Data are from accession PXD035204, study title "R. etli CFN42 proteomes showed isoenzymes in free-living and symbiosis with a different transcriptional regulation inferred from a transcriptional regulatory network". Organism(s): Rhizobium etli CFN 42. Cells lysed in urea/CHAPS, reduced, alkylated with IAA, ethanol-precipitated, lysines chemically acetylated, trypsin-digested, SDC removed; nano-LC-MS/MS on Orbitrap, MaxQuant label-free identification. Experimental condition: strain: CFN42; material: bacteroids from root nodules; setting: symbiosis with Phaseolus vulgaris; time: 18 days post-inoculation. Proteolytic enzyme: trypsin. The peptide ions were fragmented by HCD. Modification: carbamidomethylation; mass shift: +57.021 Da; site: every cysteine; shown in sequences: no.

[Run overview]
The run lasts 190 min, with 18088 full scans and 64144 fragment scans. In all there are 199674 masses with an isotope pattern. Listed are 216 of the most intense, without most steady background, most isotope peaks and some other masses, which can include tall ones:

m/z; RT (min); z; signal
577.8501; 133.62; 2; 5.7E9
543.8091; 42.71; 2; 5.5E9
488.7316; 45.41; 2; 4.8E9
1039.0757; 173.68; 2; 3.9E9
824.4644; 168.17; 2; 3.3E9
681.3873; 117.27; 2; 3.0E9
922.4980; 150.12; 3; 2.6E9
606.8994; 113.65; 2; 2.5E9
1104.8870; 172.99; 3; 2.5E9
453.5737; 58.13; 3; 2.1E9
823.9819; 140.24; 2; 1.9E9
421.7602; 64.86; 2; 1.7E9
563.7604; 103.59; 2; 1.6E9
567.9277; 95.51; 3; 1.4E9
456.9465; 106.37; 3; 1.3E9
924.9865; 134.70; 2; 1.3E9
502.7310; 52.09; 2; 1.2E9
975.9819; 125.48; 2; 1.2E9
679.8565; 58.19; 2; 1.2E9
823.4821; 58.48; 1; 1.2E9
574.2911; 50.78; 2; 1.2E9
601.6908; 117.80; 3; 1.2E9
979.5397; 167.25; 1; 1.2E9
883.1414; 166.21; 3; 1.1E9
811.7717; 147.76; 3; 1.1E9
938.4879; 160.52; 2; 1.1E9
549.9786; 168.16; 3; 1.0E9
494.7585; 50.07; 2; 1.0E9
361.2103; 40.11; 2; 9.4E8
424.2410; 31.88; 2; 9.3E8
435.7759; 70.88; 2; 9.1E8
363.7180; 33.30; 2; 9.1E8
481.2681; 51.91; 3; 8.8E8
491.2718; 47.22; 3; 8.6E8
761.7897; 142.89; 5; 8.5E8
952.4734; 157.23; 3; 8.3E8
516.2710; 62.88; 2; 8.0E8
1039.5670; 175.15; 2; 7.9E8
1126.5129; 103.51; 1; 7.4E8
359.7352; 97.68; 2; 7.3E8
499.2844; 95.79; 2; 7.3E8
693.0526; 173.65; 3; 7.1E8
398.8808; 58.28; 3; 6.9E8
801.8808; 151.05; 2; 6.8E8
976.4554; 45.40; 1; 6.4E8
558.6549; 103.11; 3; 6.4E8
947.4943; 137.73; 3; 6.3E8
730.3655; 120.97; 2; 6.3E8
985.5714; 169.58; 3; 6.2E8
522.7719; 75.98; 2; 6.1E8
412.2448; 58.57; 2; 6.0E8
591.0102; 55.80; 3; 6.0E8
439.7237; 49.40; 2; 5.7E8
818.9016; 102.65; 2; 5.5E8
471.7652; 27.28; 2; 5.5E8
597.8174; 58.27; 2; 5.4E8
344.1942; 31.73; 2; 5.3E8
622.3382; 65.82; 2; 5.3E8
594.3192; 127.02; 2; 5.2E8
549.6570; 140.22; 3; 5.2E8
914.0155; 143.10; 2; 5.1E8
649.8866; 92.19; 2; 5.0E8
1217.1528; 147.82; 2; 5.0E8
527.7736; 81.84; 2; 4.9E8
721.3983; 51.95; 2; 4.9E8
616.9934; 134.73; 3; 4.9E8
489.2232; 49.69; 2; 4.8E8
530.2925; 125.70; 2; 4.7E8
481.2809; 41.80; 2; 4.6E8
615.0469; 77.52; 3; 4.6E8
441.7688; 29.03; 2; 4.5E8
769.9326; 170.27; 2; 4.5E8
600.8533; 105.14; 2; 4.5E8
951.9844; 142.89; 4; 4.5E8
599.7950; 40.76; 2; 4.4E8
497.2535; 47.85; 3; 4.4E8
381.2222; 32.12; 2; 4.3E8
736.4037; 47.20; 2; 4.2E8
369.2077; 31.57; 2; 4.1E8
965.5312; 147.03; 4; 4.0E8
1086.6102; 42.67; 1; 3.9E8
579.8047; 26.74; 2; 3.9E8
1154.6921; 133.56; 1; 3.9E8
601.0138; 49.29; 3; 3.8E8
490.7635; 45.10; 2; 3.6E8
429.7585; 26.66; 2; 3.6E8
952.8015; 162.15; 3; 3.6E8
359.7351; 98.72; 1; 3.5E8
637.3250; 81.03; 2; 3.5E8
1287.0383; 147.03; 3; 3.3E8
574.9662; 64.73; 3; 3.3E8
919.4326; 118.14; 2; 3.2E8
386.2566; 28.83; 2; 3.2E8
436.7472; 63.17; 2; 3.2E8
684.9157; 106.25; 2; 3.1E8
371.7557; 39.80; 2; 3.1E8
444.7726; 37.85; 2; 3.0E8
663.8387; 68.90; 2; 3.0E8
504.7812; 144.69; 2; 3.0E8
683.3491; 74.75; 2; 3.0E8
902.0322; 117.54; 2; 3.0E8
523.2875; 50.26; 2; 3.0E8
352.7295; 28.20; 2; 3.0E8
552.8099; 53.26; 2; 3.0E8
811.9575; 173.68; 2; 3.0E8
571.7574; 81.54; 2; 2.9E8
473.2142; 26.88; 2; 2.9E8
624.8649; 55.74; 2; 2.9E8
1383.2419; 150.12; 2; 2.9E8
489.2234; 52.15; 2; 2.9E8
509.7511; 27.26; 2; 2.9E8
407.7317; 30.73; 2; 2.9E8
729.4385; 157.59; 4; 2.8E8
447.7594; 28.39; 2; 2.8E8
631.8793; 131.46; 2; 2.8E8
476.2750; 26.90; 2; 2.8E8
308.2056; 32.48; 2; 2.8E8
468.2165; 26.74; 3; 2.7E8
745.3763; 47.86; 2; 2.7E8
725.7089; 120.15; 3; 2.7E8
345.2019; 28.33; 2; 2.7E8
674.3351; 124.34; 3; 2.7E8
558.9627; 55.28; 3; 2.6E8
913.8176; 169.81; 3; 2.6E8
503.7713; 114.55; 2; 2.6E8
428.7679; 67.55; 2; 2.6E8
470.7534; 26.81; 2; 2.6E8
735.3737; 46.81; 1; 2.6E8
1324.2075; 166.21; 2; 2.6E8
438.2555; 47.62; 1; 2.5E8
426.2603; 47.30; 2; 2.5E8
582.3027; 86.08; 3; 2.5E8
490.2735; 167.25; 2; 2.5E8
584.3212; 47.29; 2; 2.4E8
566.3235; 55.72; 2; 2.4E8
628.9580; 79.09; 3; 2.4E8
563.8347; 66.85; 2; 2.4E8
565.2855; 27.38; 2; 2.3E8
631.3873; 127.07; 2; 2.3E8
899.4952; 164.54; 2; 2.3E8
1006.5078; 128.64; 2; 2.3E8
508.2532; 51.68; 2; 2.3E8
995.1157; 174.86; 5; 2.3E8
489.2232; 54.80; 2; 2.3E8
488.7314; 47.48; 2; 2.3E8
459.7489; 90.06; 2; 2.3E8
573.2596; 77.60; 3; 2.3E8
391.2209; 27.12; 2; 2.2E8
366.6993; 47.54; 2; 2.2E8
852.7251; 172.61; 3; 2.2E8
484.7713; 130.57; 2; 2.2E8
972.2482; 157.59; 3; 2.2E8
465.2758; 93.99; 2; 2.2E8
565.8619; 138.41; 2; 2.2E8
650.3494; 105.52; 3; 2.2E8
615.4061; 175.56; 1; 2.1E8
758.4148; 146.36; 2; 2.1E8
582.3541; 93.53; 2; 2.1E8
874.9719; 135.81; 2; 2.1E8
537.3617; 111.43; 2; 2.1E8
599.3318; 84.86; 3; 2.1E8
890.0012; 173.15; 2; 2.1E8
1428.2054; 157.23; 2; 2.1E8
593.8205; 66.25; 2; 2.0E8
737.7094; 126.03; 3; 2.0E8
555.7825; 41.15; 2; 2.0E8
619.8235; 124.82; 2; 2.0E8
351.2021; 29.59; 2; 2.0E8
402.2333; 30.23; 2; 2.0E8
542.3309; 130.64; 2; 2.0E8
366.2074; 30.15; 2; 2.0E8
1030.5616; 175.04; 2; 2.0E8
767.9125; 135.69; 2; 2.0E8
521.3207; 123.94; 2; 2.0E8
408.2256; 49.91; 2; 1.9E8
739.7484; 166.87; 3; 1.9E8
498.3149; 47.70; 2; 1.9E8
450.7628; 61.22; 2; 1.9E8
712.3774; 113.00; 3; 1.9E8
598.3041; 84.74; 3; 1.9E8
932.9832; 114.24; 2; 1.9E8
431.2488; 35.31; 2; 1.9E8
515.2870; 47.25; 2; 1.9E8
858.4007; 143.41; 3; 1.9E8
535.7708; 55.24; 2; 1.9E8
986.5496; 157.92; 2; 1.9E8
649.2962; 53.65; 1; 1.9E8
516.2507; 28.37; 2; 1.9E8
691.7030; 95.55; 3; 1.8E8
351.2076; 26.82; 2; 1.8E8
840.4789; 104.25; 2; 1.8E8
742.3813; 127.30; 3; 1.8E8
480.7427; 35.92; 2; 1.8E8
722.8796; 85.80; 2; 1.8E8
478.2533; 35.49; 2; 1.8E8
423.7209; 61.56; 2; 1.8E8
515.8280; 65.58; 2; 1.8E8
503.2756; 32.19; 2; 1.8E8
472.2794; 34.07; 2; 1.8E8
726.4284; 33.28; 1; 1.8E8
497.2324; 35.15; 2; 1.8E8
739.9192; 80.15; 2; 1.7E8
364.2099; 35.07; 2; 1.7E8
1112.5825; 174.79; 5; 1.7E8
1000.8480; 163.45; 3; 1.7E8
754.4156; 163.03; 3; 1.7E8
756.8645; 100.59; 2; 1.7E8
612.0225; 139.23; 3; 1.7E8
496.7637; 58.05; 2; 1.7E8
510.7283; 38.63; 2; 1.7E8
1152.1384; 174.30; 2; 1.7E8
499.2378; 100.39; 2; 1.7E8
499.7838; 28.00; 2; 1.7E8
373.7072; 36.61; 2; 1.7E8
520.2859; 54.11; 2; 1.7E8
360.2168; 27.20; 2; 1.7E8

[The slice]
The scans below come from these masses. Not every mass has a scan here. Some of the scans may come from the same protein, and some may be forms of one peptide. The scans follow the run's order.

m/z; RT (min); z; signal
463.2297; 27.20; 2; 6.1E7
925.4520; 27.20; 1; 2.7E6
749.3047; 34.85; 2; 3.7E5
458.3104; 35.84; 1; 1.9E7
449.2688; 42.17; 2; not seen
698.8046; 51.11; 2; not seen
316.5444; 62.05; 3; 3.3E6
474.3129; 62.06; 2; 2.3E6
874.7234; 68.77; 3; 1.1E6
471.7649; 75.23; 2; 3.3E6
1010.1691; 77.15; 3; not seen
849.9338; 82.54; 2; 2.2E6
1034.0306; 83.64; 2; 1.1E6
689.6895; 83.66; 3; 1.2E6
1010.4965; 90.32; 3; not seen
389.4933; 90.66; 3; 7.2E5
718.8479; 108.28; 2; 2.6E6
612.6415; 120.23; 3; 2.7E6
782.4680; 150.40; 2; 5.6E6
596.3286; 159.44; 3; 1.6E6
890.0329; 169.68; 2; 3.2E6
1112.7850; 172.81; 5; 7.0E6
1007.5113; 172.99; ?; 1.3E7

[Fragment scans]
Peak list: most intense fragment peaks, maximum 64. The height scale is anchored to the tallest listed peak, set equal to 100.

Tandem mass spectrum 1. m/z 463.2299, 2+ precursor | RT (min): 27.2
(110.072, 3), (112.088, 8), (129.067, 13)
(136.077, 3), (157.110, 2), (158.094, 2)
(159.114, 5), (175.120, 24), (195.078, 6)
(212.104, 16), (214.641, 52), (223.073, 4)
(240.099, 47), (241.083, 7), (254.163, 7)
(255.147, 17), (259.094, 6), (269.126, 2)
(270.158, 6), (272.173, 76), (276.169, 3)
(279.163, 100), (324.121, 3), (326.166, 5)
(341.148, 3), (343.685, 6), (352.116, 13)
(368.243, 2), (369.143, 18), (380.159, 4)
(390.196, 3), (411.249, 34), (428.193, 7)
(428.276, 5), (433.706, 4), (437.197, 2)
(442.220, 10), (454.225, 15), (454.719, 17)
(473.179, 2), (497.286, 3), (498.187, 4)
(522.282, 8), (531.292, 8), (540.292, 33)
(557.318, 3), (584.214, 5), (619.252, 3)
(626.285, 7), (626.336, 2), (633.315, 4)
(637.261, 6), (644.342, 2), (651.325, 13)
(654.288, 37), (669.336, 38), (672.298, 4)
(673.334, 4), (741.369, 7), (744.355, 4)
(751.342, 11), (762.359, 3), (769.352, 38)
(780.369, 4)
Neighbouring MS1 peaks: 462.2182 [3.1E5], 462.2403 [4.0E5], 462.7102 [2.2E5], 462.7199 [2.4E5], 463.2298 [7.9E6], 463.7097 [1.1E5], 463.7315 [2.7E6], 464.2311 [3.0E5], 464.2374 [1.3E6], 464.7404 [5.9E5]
Ion assignments: 112.088 (immonium R-17) | 157.110 (y1-18) | 158.094 (y1-17) | 175.120 (y1) | 212.104 (a2) | 223.073 (b2-17) | 240.099 (b2) | 241.083 (int(EE-18)) | 254.163 (y2-18) | 255.147 (y2-17) | 259.094 (int(EE)) | 270.158 (y4-18^2) | 272.173 (y2) | 279.163 (y4^2) | 341.148 (a3) | 343.685 (y5^2) | 352.116 (b3-17) | 369.143 (b3) | 411.249 (y3-17) | 428.276 (y3) | 454.225 (precursor-18^2) | 454.719 (precursor-17^2) | 498.187 (b4) | 540.292 (y4-17) | 557.318 (y4) | 637.261 (b5-17) | 654.288 (b5) | 669.336 (y5-17) | 751.342 (b6)
First choice: (pyro)-QQEERPR
Confidence: confident, 99%
Alternative assignments: -
From: Transcription elongation factor GreA (greA, Q2K600)

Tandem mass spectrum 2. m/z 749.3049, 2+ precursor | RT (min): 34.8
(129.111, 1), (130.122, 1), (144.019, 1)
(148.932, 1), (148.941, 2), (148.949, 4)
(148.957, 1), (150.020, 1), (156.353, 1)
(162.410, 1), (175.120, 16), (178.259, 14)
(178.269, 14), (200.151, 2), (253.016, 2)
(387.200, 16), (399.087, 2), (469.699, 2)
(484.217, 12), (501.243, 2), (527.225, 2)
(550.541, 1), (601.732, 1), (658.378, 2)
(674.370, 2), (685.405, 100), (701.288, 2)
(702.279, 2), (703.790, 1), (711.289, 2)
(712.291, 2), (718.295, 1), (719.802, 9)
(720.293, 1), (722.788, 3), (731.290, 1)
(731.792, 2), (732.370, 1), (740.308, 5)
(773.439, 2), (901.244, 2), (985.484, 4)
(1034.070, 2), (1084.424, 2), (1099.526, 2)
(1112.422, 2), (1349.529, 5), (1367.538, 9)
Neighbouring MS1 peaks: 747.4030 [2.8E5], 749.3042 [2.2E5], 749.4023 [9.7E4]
Ion assignments: -
First choice: unidentified

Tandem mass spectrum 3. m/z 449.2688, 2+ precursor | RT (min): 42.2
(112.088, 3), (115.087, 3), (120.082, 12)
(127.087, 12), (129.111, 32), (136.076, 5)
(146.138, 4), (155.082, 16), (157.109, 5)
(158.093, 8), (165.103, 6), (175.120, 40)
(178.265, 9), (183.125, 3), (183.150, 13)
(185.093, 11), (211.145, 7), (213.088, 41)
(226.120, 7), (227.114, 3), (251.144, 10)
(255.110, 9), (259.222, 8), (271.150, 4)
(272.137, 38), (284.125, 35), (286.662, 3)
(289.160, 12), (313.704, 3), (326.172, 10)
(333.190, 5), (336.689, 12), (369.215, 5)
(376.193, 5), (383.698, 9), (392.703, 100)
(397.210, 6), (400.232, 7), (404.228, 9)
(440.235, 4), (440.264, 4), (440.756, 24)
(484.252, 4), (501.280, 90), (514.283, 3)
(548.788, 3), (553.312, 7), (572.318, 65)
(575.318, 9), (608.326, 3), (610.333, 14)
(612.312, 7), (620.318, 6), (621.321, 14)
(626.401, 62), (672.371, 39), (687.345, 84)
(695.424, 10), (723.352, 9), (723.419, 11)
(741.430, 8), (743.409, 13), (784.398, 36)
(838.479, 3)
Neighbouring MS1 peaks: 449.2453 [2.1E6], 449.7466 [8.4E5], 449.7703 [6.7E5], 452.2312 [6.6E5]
Ion assignments: 112.088 (immonium R-17) | 157.109 (y1-18) | 158.093 (y1-17) | 175.120 (y1) | 255.110 (b2-17) | 272.137 (b2) | 284.125 (int(DPA)) | 313.704 (y6^2) | 440.264 (precursor-18^2) | 440.756 (precursor-17^2) | 553.312 (b5) | 610.333 (b6) | 626.401 (y6) | 695.424 (a7) | 723.419 (b7) | 741.430 (y7)
First choice: RDPALGLR
Confidence: confident, 99%
Alternative assignments: -
From: beta-N-acetylhexosaminidase (RHE_CH01820, Q2K973)
Likely interfering peptide: LPDAPAGTR [z=2] - 211.145 (b2) | 326.172 (b3) | 333.190 (y3) | 397.210 (b4) | 404.228 (y4) | 501.280 (y5) | 572.318 (y6) | 687.345 (y7) | 784.398 (y8)

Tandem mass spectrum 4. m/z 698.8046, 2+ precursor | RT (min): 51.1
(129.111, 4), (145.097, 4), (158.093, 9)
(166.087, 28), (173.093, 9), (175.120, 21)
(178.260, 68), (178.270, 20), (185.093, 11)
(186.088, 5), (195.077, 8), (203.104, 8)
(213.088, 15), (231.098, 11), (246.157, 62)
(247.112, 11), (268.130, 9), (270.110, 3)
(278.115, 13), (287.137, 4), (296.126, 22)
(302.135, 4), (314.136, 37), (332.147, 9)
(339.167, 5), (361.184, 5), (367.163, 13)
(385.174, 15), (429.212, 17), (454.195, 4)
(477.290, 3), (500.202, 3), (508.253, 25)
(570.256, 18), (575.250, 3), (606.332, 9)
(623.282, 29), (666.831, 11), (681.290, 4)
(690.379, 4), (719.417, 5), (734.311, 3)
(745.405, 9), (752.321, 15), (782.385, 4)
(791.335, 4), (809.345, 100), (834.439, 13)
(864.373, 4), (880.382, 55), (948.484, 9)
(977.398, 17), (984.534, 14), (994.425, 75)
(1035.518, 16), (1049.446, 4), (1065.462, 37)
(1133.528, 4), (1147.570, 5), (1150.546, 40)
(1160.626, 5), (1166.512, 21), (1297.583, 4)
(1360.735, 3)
Ion assignments: 145.097 (int(TA-28)) | 158.093 (y1-17) | 173.093 (int(TA)) | 175.120 (y1) | 186.088 (int(AN)) | 203.104 (a2) | 213.088 (b2-18) | 231.098 (b2) | 246.157 (y2) | 287.137 (int(TAN)) | 314.136 (b3-18) | 332.147 (b3) | 361.184 (y3) | 385.174 (b4-18) | 500.202 (b5-17) | 508.253 (y4) | 570.256 (b6-18) | 575.250 (y11-17^2) | 623.282 (y5) | 734.311 (y6-18) | 752.321 (y6) | 791.335 (y7-18) | 809.345 (y7) | 880.382 (y8) | 977.398 (y9-17) | 994.425 (y9) | 1065.462 (y10) | 1166.512 (y11)
First choice: ETTANAGEDFDAR
Confidence: confident, 99%
Alternative assignments: -
From: Hypothetical conserved protein (RHE_CH01156, Q2KB25)

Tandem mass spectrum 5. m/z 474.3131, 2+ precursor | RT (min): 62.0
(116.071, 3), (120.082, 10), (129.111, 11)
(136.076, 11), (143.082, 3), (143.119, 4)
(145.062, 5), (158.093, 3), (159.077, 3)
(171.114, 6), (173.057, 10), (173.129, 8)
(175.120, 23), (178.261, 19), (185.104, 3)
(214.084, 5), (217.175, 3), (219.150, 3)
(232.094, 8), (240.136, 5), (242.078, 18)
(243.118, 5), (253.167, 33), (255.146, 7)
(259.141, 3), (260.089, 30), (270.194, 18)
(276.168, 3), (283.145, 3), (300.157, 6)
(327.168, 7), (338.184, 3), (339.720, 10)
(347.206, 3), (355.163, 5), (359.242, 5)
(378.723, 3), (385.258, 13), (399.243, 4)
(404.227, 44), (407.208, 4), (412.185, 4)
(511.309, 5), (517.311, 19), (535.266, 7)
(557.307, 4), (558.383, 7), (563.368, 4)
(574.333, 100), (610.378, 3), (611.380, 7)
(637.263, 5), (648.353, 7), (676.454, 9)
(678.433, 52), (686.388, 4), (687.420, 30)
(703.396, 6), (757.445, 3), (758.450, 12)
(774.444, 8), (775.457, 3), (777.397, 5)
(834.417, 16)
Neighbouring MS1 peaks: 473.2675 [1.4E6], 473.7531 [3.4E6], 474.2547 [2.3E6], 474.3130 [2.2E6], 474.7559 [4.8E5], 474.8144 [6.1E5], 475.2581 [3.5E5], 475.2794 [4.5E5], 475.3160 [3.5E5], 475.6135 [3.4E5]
Ion assignments: 158.093 (y1-17) | 175.120 (y1) | 253.167 (b2-17) | 255.146 (y2-17) | 270.194 (b2) | 339.720 (y6^2) | 385.258 (y3) | 563.368 (b5) | 676.454 (b6) | 678.433 (y6)
First choice: IRPPVLPR
Confidence: probable, 95%
Alternative assignments: -
From: beta-N-acetylhexosaminidase (RHE_CH01820, Q2K973)

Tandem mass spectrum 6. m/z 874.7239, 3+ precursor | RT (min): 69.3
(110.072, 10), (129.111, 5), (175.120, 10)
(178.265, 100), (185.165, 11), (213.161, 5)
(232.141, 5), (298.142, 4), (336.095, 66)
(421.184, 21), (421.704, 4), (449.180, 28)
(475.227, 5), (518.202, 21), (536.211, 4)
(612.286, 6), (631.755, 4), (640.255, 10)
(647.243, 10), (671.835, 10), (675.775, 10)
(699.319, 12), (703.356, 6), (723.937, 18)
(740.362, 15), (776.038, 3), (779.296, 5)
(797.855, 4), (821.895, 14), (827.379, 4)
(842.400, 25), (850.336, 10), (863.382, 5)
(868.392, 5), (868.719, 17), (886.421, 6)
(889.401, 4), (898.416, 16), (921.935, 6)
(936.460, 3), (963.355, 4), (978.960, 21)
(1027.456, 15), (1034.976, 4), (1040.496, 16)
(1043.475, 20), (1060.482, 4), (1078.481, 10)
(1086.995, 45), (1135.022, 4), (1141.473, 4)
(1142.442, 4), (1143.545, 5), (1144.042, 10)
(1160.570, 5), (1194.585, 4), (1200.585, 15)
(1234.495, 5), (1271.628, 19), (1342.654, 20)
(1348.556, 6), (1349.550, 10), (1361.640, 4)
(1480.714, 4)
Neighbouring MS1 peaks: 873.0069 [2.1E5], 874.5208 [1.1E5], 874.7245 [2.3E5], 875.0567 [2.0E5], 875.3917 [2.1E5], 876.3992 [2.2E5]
Ion assignments: 110.072 (immonium H) | 175.120 (y1) | 232.141 (y2) | 475.227 (y4) | 612.286 (y5) | 699.319 (y6) | 827.379 (y7) | 868.719 (precursor-18^3) | 889.401 (b17-18^2) | 898.416 (y8) | 1027.456 (y9)
First choice: AHGDLSEN(deam)AEYHAAKEAQSHNEGR
Confidence: probable, 85%
Alternative assignments: AHGDLSENAEYHAAKEAQSHNEGR as its M+1 isotope, unlikely, 5%
Either deamidation, or the instrument picked a heavier isotope.
From: Transcription elongation factor GreA (greA, Q2K600)

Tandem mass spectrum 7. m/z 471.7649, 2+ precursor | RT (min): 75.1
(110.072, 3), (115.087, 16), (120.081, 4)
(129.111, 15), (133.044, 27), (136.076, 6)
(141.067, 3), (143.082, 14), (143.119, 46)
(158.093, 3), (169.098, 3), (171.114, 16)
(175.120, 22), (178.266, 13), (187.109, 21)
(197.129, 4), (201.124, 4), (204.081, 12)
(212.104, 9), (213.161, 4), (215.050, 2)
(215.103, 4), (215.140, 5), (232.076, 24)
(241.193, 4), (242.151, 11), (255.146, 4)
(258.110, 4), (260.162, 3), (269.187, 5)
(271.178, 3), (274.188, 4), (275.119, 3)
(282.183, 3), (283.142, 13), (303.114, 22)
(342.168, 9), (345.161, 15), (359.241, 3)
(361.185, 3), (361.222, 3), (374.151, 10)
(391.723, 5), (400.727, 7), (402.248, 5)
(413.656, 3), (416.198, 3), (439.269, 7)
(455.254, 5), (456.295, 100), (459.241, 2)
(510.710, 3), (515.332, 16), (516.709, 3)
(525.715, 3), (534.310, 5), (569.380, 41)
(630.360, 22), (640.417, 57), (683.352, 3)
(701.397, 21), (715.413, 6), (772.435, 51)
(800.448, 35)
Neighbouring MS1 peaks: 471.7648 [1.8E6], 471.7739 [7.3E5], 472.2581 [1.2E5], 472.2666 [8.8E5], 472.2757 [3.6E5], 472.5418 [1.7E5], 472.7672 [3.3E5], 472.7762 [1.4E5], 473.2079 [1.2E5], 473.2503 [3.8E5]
Ion assignments: 115.087 (a2) | 133.044 (immonium C(cam)) | 143.082 (b2) | 158.093 (y1-17) | 169.098 (int(PA)) | 175.120 (y1) | 204.081 (int(AC-28)) | 232.076 (int(AC)) | 271.178 (y2-17) | 275.119 (a3) | 282.183 (int(ALP)) | 303.114 (b3) | 345.161 (int(CAL)) | 359.241 (y3) | 374.151 (b4) | 400.727 (y7^2) | 416.198 (int(ACAL)) | 439.269 (y4-17) | 456.295 (y4) | 569.380 (y5) | 640.417 (y6) | 800.448 (y7)
First choice: AACALPALR
Confidence: confident, 99%
Alternative assignments: -
From: Indole-3-glycerol phosphate synthase (trpC, Q2K879)

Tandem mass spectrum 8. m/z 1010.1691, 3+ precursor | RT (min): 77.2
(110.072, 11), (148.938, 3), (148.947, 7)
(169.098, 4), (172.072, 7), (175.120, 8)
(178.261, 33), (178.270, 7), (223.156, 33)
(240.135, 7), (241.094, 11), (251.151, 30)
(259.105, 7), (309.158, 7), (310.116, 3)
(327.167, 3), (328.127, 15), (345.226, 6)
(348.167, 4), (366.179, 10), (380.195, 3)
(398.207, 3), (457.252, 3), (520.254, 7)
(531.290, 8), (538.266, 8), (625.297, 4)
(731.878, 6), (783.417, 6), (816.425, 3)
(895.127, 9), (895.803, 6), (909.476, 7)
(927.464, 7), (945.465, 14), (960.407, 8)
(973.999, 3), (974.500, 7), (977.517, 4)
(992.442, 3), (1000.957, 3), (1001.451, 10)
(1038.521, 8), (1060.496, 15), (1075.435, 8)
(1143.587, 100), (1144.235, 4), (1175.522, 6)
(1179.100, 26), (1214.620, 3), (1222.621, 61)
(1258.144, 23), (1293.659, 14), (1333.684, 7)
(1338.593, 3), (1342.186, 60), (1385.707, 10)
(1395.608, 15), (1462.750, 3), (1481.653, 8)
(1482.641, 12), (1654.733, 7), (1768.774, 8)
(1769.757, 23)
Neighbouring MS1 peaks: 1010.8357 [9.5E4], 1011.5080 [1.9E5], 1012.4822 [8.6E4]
Ion assignments: 169.098 (int(PA)) | 172.072 (b2) | 175.120 (y1) | 240.135 (int(PAA)) | 241.094 (b3-18) | 259.105 (b3) | 309.158 (int(PTQ-18)) | 327.167 (int(PTQ)) | 328.127 (b4-18) | 398.207 (int(PAASA)) | 457.252 (y4) | 731.878 (y16^2) | 783.417 (y7) | 909.476 (y19^2) | 927.464 (y9) | 973.999 (y20^2) | 974.500 (y20^2 iso1) | 1038.521 (y21^2) | 1143.587 (y23^2) | 1179.100 (y24^2) | 1222.621 (y25^2) | 1258.144 (y26^2) | 1293.659 (y27^2) | 1333.684 (y28-17^2) | 1342.186 (y28^2) | 1385.707 (y29^2) | 1462.750 (y16)
First choice: NGSSPAASAPIEEQARPPAAAGAGSPTQPGQR
Confidence: confident, 99%
Alternative assignments: -
From: Hypothetical conserved protein (RHE_CH03022, Q2K5U7)

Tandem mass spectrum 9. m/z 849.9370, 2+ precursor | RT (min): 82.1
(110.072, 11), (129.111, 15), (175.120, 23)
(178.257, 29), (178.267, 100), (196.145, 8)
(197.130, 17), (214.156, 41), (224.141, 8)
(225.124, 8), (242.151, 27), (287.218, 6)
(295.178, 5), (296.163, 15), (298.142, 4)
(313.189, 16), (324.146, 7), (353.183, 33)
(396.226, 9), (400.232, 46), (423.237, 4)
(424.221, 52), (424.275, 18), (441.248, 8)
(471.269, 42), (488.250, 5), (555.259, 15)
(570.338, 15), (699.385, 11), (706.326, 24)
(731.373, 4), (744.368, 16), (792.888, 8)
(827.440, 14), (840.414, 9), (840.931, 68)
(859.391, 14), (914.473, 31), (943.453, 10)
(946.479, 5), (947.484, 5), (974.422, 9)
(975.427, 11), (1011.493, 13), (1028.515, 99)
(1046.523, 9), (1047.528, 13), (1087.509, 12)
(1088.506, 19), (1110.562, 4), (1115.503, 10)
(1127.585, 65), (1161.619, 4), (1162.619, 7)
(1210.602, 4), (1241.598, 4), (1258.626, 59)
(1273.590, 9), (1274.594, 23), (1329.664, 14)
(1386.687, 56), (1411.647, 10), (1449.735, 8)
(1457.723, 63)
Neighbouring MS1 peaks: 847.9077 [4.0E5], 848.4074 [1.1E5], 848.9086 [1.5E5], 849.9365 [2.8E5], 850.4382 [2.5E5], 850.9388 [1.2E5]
Ion assignments: 175.120 (y1) | 214.156 (a2) | 224.141 (b2-18) | 225.124 (b2-17) | 242.151 (b2) | 295.178 (b3-18) | 296.163 (b3-17) | 313.189 (b3) | 353.183 (b4-17) | 396.226 (int(VAPQ)) | 400.232 (y3) | 423.237 (b5-18) | 424.221 (b5-17) | 441.248 (b5) | 471.269 (y4) | 555.259 (b6-17) | 570.338 (y5) | 699.385 (y6) | 827.440 (y7) | 840.931 (precursor-18^2) | 914.473 (y8) | 1011.493 (y9-17) | 1028.515 (y9) | 1110.562 (y10-17) | 1127.585 (y10) | 1210.602 (b12-18) | 1241.598 (y11-17) | 1258.626 (y11) | 1329.664 (y12) | 1386.687 (y13) | 1457.723 (y14)
First choice: QLAGAMVNSQEVAPQR
Confidence: confident, 99%
Alternative assignments: -
From: Quaternary amine transport ATP-binding protein (RHE_PF00412, Q2JYN4)

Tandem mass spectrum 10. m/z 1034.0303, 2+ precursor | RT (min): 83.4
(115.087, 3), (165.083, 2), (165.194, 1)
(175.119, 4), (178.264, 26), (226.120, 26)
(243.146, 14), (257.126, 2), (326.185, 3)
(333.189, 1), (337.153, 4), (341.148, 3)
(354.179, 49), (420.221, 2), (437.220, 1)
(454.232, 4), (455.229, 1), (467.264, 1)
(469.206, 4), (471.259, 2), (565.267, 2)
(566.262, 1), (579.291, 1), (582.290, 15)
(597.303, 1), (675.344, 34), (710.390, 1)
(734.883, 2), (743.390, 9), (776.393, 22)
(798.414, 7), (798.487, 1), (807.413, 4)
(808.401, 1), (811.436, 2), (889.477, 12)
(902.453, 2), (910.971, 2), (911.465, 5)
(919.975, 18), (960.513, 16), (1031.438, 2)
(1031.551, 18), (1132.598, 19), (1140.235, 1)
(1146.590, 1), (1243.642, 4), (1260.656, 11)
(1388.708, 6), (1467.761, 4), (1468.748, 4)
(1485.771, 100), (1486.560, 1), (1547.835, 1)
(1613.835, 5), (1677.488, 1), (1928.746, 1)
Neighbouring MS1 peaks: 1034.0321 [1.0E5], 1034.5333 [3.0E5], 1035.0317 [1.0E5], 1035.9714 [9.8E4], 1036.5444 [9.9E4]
Ion assignments: 175.119 (y1) | 226.120 (int(PQ)) | 257.126 (int(QQ)) | 333.189 (y3) | 341.148 (int(DPQ)) | 354.179 (int(PQQ)) | 420.221 (y4) | 454.232 (b4) | 455.229 (int(PQQT)) | 469.206 (int(DPQQ)) | 565.267 (b5-17) | 579.291 (int(PQQPQ)) | 582.290 (b5) | 597.303 (int(PQQTAA)) | 675.344 (y7) | 734.883 (y15-17^2) | 743.390 (y15^2) | 776.393 (y8) | 798.414 (y16-18^2) | 889.477 (y9) | 910.971 (y18-18^2) | 911.465 (y18-17^2) | 919.975 (y18^2) | 960.513 (y10) | 1031.551 (y11) | 1132.598 (y12) | 1243.642 (y13-17) | 1260.656 (y13) | 1388.708 (y14) | 1467.761 (y15-18) | 1468.748 (y15-17) | 1485.771 (y15) | 1613.835 (y16)
First choice: LDPQQPQQTAALTPSASSAR
Confidence: confident, 99%
Alternative assignments: -
From: Hypothetical conserved protein (RHE_CH03022, Q2K5U7)

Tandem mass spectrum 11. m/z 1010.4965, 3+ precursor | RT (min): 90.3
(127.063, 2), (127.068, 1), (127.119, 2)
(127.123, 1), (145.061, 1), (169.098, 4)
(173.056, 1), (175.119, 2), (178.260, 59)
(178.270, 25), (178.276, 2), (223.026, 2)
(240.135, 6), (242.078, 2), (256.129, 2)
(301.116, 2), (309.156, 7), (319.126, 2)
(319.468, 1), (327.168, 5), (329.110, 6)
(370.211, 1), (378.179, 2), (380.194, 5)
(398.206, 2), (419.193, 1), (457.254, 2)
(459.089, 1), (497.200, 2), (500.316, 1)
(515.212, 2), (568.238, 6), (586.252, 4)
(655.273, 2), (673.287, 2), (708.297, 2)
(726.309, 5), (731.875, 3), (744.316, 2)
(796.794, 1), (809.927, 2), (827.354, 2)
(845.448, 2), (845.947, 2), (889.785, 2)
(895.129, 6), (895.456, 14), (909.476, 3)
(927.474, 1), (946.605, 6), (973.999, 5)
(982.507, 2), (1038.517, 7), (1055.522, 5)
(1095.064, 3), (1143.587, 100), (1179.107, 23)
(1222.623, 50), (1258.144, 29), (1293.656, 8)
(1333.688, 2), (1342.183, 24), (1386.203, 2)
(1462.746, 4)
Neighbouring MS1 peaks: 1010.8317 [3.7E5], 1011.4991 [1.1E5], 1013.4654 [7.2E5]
Against scan 8, the neutral mass is about 0.98 Da heavier. Recurring here: that scan's y20^2, y21^2, y23^2, y24^2, y25^2, y26^2, y27^2 and y28^2. Shifted by that mass: that scan's b2 to 173.056.
Ion assignments: 145.061 (a2) | 169.098 (int(PA)) | 173.056 (b2) | 175.119 (y1) | 240.135 (int(PAA)) | 242.078 (b3-18) | 256.129 (int(SPA)) | 309.156 (int(PTQ-18)) | 327.168 (int(PTQ)) | 329.110 (b4-18) | 398.206 (int(PAASA)) | 457.254 (y4) | 497.200 (b6-18) | 515.212 (b6) | 568.238 (b7-18) | 586.252 (b7) | 655.273 (b8-18) | 673.287 (b8) | 726.309 (b9-18) | 731.875 (y16^2) | 744.316 (b9) | 809.927 (y17^2) | 845.448 (y18^2) | 845.947 (y18^2 iso1) | 909.476 (y19^2) | 927.474 (y9) | 973.999 (y20^2) | 1038.517 (y21^2) | 1055.522 (y11) | 1095.064 (y22^2) | 1143.587 (y23^2) | 1179.107 (y24^2) | 1222.623 (y25^2) | 1258.144 (y26^2) | 1293.656 (y27^2) | 1333.688 (y28-17^2) | 1342.183 (y28^2) | 1462.746 (y16)
First choice: N(deam)GSSPAASAPIEEQARPPAAAGAGSPTQPGQR
Confidence: confident, 98%
Alternative assignments: -
From: Hypothetical conserved protein (RHE_CH03022, Q2K5U7)

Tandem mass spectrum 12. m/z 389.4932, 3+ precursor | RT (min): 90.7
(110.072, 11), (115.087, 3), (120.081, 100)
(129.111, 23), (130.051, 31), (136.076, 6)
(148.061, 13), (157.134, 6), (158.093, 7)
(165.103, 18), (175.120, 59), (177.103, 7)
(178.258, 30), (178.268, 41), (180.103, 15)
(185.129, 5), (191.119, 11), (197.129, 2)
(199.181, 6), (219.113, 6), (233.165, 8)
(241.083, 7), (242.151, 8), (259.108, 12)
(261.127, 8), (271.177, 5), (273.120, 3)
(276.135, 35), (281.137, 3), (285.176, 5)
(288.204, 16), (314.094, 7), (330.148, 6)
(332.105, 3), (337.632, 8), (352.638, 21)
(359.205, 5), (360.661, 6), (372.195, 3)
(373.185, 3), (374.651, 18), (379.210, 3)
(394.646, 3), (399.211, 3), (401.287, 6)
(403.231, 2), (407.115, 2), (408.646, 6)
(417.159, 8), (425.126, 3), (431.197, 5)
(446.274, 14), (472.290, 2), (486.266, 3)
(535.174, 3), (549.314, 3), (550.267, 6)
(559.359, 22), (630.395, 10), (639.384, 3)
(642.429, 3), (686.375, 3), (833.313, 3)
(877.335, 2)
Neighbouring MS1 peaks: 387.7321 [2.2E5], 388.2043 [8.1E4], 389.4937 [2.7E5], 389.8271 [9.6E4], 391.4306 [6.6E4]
Ion assignments: -
First choice: unassigned

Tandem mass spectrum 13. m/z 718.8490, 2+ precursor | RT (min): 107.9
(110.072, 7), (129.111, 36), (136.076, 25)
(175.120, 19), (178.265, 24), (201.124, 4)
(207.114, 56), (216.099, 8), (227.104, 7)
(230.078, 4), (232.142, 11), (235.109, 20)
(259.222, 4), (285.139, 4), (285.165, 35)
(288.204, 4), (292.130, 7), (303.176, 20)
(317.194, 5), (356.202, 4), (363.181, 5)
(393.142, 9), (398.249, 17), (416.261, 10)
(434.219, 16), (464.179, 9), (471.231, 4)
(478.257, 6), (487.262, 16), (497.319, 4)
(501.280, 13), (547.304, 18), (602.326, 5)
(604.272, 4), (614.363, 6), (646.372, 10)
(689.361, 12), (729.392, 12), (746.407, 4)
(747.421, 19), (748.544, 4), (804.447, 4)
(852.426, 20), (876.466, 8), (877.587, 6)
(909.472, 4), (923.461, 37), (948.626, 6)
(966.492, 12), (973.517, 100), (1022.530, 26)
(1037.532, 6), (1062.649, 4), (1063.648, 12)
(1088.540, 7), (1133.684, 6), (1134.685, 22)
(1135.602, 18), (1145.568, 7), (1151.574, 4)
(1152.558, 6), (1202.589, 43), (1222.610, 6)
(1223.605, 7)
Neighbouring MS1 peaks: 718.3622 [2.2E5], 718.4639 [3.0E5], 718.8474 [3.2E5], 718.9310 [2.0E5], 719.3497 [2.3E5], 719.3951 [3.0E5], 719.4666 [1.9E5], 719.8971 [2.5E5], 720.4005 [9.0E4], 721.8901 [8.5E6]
Ion assignments: 136.076 (immonium Y) | 175.120 (y1) | 201.124 (int(TV)) | 207.114 (a2) | 227.104 (int(PE)) | 230.078 (int(GGD)) | 232.142 (y2) | 235.109 (b2) | 292.130 (b3) | 363.181 (y3) | 393.142 (int(YGGD)) | 434.219 (y4) | 464.179 (b5) | 478.257 (y9-18^2) | 487.262 (y9^2) | 547.304 (y5) | 646.372 (y6) | 747.421 (y7) | 876.466 (y8) | 973.517 (y9) | 1088.540 (y10) | 1145.568 (y11) | 1202.589 (y12)
First choice: AYGGDPETVIAMGR
Confidence: confident, 99%
Alternative assignments: -
From: beta-N-acetylhexosaminidase (RHE_CH01820, Q2K973)

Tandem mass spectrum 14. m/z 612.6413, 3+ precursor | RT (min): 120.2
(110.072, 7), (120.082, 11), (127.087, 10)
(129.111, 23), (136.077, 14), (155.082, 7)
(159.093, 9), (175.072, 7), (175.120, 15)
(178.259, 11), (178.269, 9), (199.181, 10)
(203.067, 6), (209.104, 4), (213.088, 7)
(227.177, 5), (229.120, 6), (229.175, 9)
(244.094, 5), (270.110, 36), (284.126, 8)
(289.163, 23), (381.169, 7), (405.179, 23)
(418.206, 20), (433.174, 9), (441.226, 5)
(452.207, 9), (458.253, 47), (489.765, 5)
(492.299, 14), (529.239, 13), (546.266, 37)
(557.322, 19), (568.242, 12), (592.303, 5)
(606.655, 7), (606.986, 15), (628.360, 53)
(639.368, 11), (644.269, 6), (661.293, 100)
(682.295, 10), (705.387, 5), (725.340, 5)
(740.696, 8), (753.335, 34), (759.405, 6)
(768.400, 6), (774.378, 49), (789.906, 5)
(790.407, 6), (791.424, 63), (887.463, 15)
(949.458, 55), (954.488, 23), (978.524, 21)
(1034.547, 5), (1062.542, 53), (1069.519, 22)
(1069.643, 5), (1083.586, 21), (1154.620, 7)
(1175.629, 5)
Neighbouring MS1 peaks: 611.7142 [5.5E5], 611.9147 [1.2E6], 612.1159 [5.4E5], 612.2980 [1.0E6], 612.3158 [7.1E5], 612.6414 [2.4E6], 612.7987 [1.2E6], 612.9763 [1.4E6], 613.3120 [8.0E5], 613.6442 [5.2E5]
Ion assignments: 110.072 (immonium H) | 159.093 (immonium W) | 175.072 (a2) | 175.120 (y1) | 199.181 (int(LI-28)) | 203.067 (b2) | 209.104 (int(HA)) | 227.177 (int(LI)) | 229.120 (int(ID)) | 244.094 (int(DQ)) | 284.126 (b3-18) | 289.163 (y3) | 381.169 (int(GWH)) | 418.206 (y4) | 452.207 (int(GWHA)) | 529.239 (y5-17) | 546.266 (y5) | 644.269 (y6-17) | 661.293 (y6) | 682.295 (b6) | 725.340 (a7) | 753.335 (b7) | 774.378 (y7) | 887.463 (y8) | 949.458 (b9) | 1034.547 (a10) | 1062.542 (b10) | 1083.586 (y10) | 1154.620 (y11) | 1175.629 (b11)
First choice: DSVGWHAPVLIDQEGGR
Confidence: confident, 99%
Alternative assignments: -
From: beta-N-acetylhexosaminidase (RHE_CH01820, Q2K973)
Likely interfering peptide: GPDYYAVPWR [z=2] - 155.082 (b2) | 270.110 (b3) | 433.174 (b4) | 458.253 (y3) | 557.322 (y4) | 628.360 (y5) | 791.424 (y6) | 954.488 (y7) | 1069.519 (y8)

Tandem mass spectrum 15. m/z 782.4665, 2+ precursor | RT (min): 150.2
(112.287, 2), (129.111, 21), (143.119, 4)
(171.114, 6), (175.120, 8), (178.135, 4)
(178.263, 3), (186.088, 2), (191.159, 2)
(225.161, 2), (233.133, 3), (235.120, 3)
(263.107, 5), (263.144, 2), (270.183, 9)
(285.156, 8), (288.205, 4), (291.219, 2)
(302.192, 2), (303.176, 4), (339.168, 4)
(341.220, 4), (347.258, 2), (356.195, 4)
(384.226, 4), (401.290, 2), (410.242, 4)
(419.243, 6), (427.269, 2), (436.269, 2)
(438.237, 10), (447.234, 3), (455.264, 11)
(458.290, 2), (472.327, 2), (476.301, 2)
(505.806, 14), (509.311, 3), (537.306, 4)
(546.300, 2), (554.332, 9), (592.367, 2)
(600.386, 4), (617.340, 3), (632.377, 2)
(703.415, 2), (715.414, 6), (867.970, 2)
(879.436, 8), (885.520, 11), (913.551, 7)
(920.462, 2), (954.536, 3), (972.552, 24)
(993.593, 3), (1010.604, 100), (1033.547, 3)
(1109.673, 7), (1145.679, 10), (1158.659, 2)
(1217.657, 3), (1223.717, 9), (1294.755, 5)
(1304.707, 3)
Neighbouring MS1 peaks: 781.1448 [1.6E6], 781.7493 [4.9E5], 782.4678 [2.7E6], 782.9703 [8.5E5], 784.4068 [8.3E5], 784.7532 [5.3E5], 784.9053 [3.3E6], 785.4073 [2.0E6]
Ion assignments: 143.119 (a2) | 171.114 (b2) | 175.120 (y1) | 186.088 (int(AN)) | 270.183 (b3) | 285.156 (int(VAN)) | 341.220 (b4) | 384.226 (int(VVAN)) | 427.269 (a5) | 438.237 (b5-17) | 455.264 (b5) | 505.806 (y10^2) | 537.306 (b6-17) | 554.332 (b6) | 632.377 (y6) | 703.415 (y7) | 913.551 (y9) | 972.552 (b11-17) | 1010.604 (y10) | 1109.673 (y11) | 1223.717 (y12) | 1294.755 (y13)
First choice: AVVANVPPLAGLSLSR
Confidence: confident, 99%
Alternative assignments: -
From: beta-N-acetylhexosaminidase (RHE_CH01820, Q2K973)

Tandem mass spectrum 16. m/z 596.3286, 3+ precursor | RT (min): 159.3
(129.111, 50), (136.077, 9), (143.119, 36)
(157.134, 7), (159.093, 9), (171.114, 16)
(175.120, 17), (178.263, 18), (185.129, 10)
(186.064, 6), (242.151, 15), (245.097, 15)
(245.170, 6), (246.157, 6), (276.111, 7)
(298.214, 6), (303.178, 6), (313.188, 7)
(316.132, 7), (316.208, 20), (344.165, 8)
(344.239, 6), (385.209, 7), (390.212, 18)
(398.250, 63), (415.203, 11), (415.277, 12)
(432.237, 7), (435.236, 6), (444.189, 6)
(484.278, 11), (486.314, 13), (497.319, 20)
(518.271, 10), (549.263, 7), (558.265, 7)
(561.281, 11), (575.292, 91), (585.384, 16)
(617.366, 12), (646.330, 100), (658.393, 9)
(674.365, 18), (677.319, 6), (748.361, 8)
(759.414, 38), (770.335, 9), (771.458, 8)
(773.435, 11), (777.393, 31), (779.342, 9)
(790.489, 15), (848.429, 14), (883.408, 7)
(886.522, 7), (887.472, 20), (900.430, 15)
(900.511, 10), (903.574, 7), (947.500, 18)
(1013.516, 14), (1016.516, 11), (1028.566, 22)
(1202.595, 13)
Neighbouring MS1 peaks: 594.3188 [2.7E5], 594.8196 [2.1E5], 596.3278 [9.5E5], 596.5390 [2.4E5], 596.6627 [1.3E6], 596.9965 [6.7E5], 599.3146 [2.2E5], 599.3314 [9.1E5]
Ion assignments: -
First choice: none found

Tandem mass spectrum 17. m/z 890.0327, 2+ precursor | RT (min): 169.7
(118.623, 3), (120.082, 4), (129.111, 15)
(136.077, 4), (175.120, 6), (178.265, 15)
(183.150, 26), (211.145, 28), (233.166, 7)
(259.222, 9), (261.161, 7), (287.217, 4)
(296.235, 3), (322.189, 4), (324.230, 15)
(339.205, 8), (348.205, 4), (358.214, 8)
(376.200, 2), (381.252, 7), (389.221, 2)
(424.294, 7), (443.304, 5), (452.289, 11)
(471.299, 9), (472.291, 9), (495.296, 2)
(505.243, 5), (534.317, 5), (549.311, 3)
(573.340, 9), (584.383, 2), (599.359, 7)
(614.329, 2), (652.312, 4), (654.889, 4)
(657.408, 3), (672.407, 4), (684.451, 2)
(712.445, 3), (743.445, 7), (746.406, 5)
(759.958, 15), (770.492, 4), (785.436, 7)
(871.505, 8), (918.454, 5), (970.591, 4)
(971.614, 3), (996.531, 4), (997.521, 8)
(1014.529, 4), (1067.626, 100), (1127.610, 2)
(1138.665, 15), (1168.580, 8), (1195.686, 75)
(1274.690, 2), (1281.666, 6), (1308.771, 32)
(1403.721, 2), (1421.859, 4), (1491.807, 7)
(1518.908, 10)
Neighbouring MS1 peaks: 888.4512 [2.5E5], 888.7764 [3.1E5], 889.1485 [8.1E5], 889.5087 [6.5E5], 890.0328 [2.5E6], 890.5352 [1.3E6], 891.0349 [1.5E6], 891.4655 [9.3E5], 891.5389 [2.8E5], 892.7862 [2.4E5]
Ion assignments: 120.082 (immonium F) | 175.120 (y1) | 183.150 (int(LP-28)) | 211.145 (int(LP)) | 233.166 (a2) | 261.161 (b2) | 324.230 (int(LPI)) | 339.205 (int(IGAP)) | 358.214 (b3) | 381.252 (int(PIIG)) | 443.304 (a4) | 452.289 (int(PIIGA)) | 471.299 (b4) | 472.291 (y4) | 495.296 (int(PVQAV)) | 534.317 (y10^2) | 573.340 (y5) | 584.383 (b5) | 654.889 (y13^2) | 672.407 (y6) | 684.451 (a7) | 712.445 (b7) | 743.445 (y7) | 759.958 (y15^2) | 871.505 (y8) | 1067.626 (y10) | 1138.665 (y11) | 1195.686 (y12) | 1308.771 (y13) | 1421.859 (y14) | 1518.908 (y15)
First choice: FLPIIGAPVQAVTPLSR
Confidence: confident, 99%
Alternative assignments: -
From: Hypothetical conserved protein (RHE_CH03022, Q2K5U7)

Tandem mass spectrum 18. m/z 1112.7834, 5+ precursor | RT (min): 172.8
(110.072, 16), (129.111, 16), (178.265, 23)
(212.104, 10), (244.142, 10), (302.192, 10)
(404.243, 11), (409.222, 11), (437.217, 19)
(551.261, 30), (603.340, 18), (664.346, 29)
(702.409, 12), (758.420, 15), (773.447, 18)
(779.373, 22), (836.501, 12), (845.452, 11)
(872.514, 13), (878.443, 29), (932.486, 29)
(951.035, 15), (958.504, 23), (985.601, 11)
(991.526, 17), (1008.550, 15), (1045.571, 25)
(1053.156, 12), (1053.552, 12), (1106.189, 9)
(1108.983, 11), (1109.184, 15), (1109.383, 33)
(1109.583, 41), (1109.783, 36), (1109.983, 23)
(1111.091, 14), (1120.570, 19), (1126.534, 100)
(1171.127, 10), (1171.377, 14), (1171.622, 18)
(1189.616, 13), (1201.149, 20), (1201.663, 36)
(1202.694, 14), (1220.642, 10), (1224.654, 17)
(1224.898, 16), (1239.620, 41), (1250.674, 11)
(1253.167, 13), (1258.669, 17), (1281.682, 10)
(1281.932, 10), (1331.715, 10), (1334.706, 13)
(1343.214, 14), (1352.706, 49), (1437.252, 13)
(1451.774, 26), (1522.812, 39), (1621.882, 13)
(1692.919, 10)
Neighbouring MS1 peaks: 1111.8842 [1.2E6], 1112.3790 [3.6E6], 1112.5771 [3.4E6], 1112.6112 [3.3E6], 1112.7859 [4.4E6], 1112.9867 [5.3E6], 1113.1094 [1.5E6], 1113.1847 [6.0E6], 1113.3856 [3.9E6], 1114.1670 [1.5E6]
Ion assignments: -
First choice: no confident match

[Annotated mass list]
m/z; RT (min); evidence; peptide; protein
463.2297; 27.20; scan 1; (pyro)-QQEERPR; greA
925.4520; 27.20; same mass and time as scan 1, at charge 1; (pyro)-QQEERPR; greA
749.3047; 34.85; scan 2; unknown; -
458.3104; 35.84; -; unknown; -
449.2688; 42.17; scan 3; RDPALGLR; beta-N-acetylhexosaminidase (Q2K973)
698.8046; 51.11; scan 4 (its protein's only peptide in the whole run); ETTANAGEDFDAR; Hypothetical conserved protein (Q2KB25) (rests on one peptide)
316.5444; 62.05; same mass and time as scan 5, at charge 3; IRPPVLPR; beta-N-acetylhexosaminidase (Q2K973)
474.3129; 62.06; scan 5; IRPPVLPR; beta-N-acetylhexosaminidase (Q2K973)
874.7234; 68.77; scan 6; AHGDLSEN(deam)AEYHAAKEAQSHNEGR; greA
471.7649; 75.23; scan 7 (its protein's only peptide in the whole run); AACALPALR; trpC (rests on one peptide)
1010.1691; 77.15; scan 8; NGSSPAASAPIEEQARPPAAAGAGSPTQPGQR; Hypothetical conserved protein (Q2K5U7)
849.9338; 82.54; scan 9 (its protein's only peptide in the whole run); QLAGAMVNSQEVAPQR; Quaternary amine transport ATP-binding protein (Q2JYN4) (rests on one peptide)
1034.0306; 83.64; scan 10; LDPQQPQQTAALTPSASSAR; Hypothetical conserved protein (Q2K5U7)
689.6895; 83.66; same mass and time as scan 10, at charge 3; LDPQQPQQTAALTPSASSAR; Hypothetical conserved protein (Q2K5U7)
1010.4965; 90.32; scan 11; N(deam)GSSPAASAPIEEQARPPAAAGAGSPTQPGQR; Hypothetical conserved protein (Q2K5U7)
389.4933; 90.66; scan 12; unknown; -
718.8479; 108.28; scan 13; AYGGDPETVIAMGR; beta-N-acetylhexosaminidase (Q2K973)
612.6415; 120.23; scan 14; DSVGWHAPVLIDQEGGR; beta-N-acetylhexosaminidase (Q2K973)
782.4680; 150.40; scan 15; AVVANVPPLAGLSLSR; beta-N-acetylhexosaminidase (Q2K973)
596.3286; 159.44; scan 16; unknown; -
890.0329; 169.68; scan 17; FLPIIGAPVQAVTPLSR; Hypothetical conserved protein (Q2K5U7)
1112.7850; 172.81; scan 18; unknown; -
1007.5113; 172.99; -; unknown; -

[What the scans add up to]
- Scans 1 and 6: 2 peptides of Transcription elongation factor GreA (greA, Q2K600). These scans cover residues 23-29 and 39-62 of its 158 residues.
- Scans 3, 5, 13, 14 and 15: 5 peptides of beta-N-acetylhexosaminidase (RHE_CH01820, Q2K973). These scans cover residues 73-89, 93-100, 113-120, 161-174 and 311-326 of its 356 residues.
- Scans 8, 10, 11 and 17: 3 peptides of Hypothetical conserved protein (RHE_CH03022, Q2K5U7). These scans cover residues 101-152 and 158-174 of its 273 residues.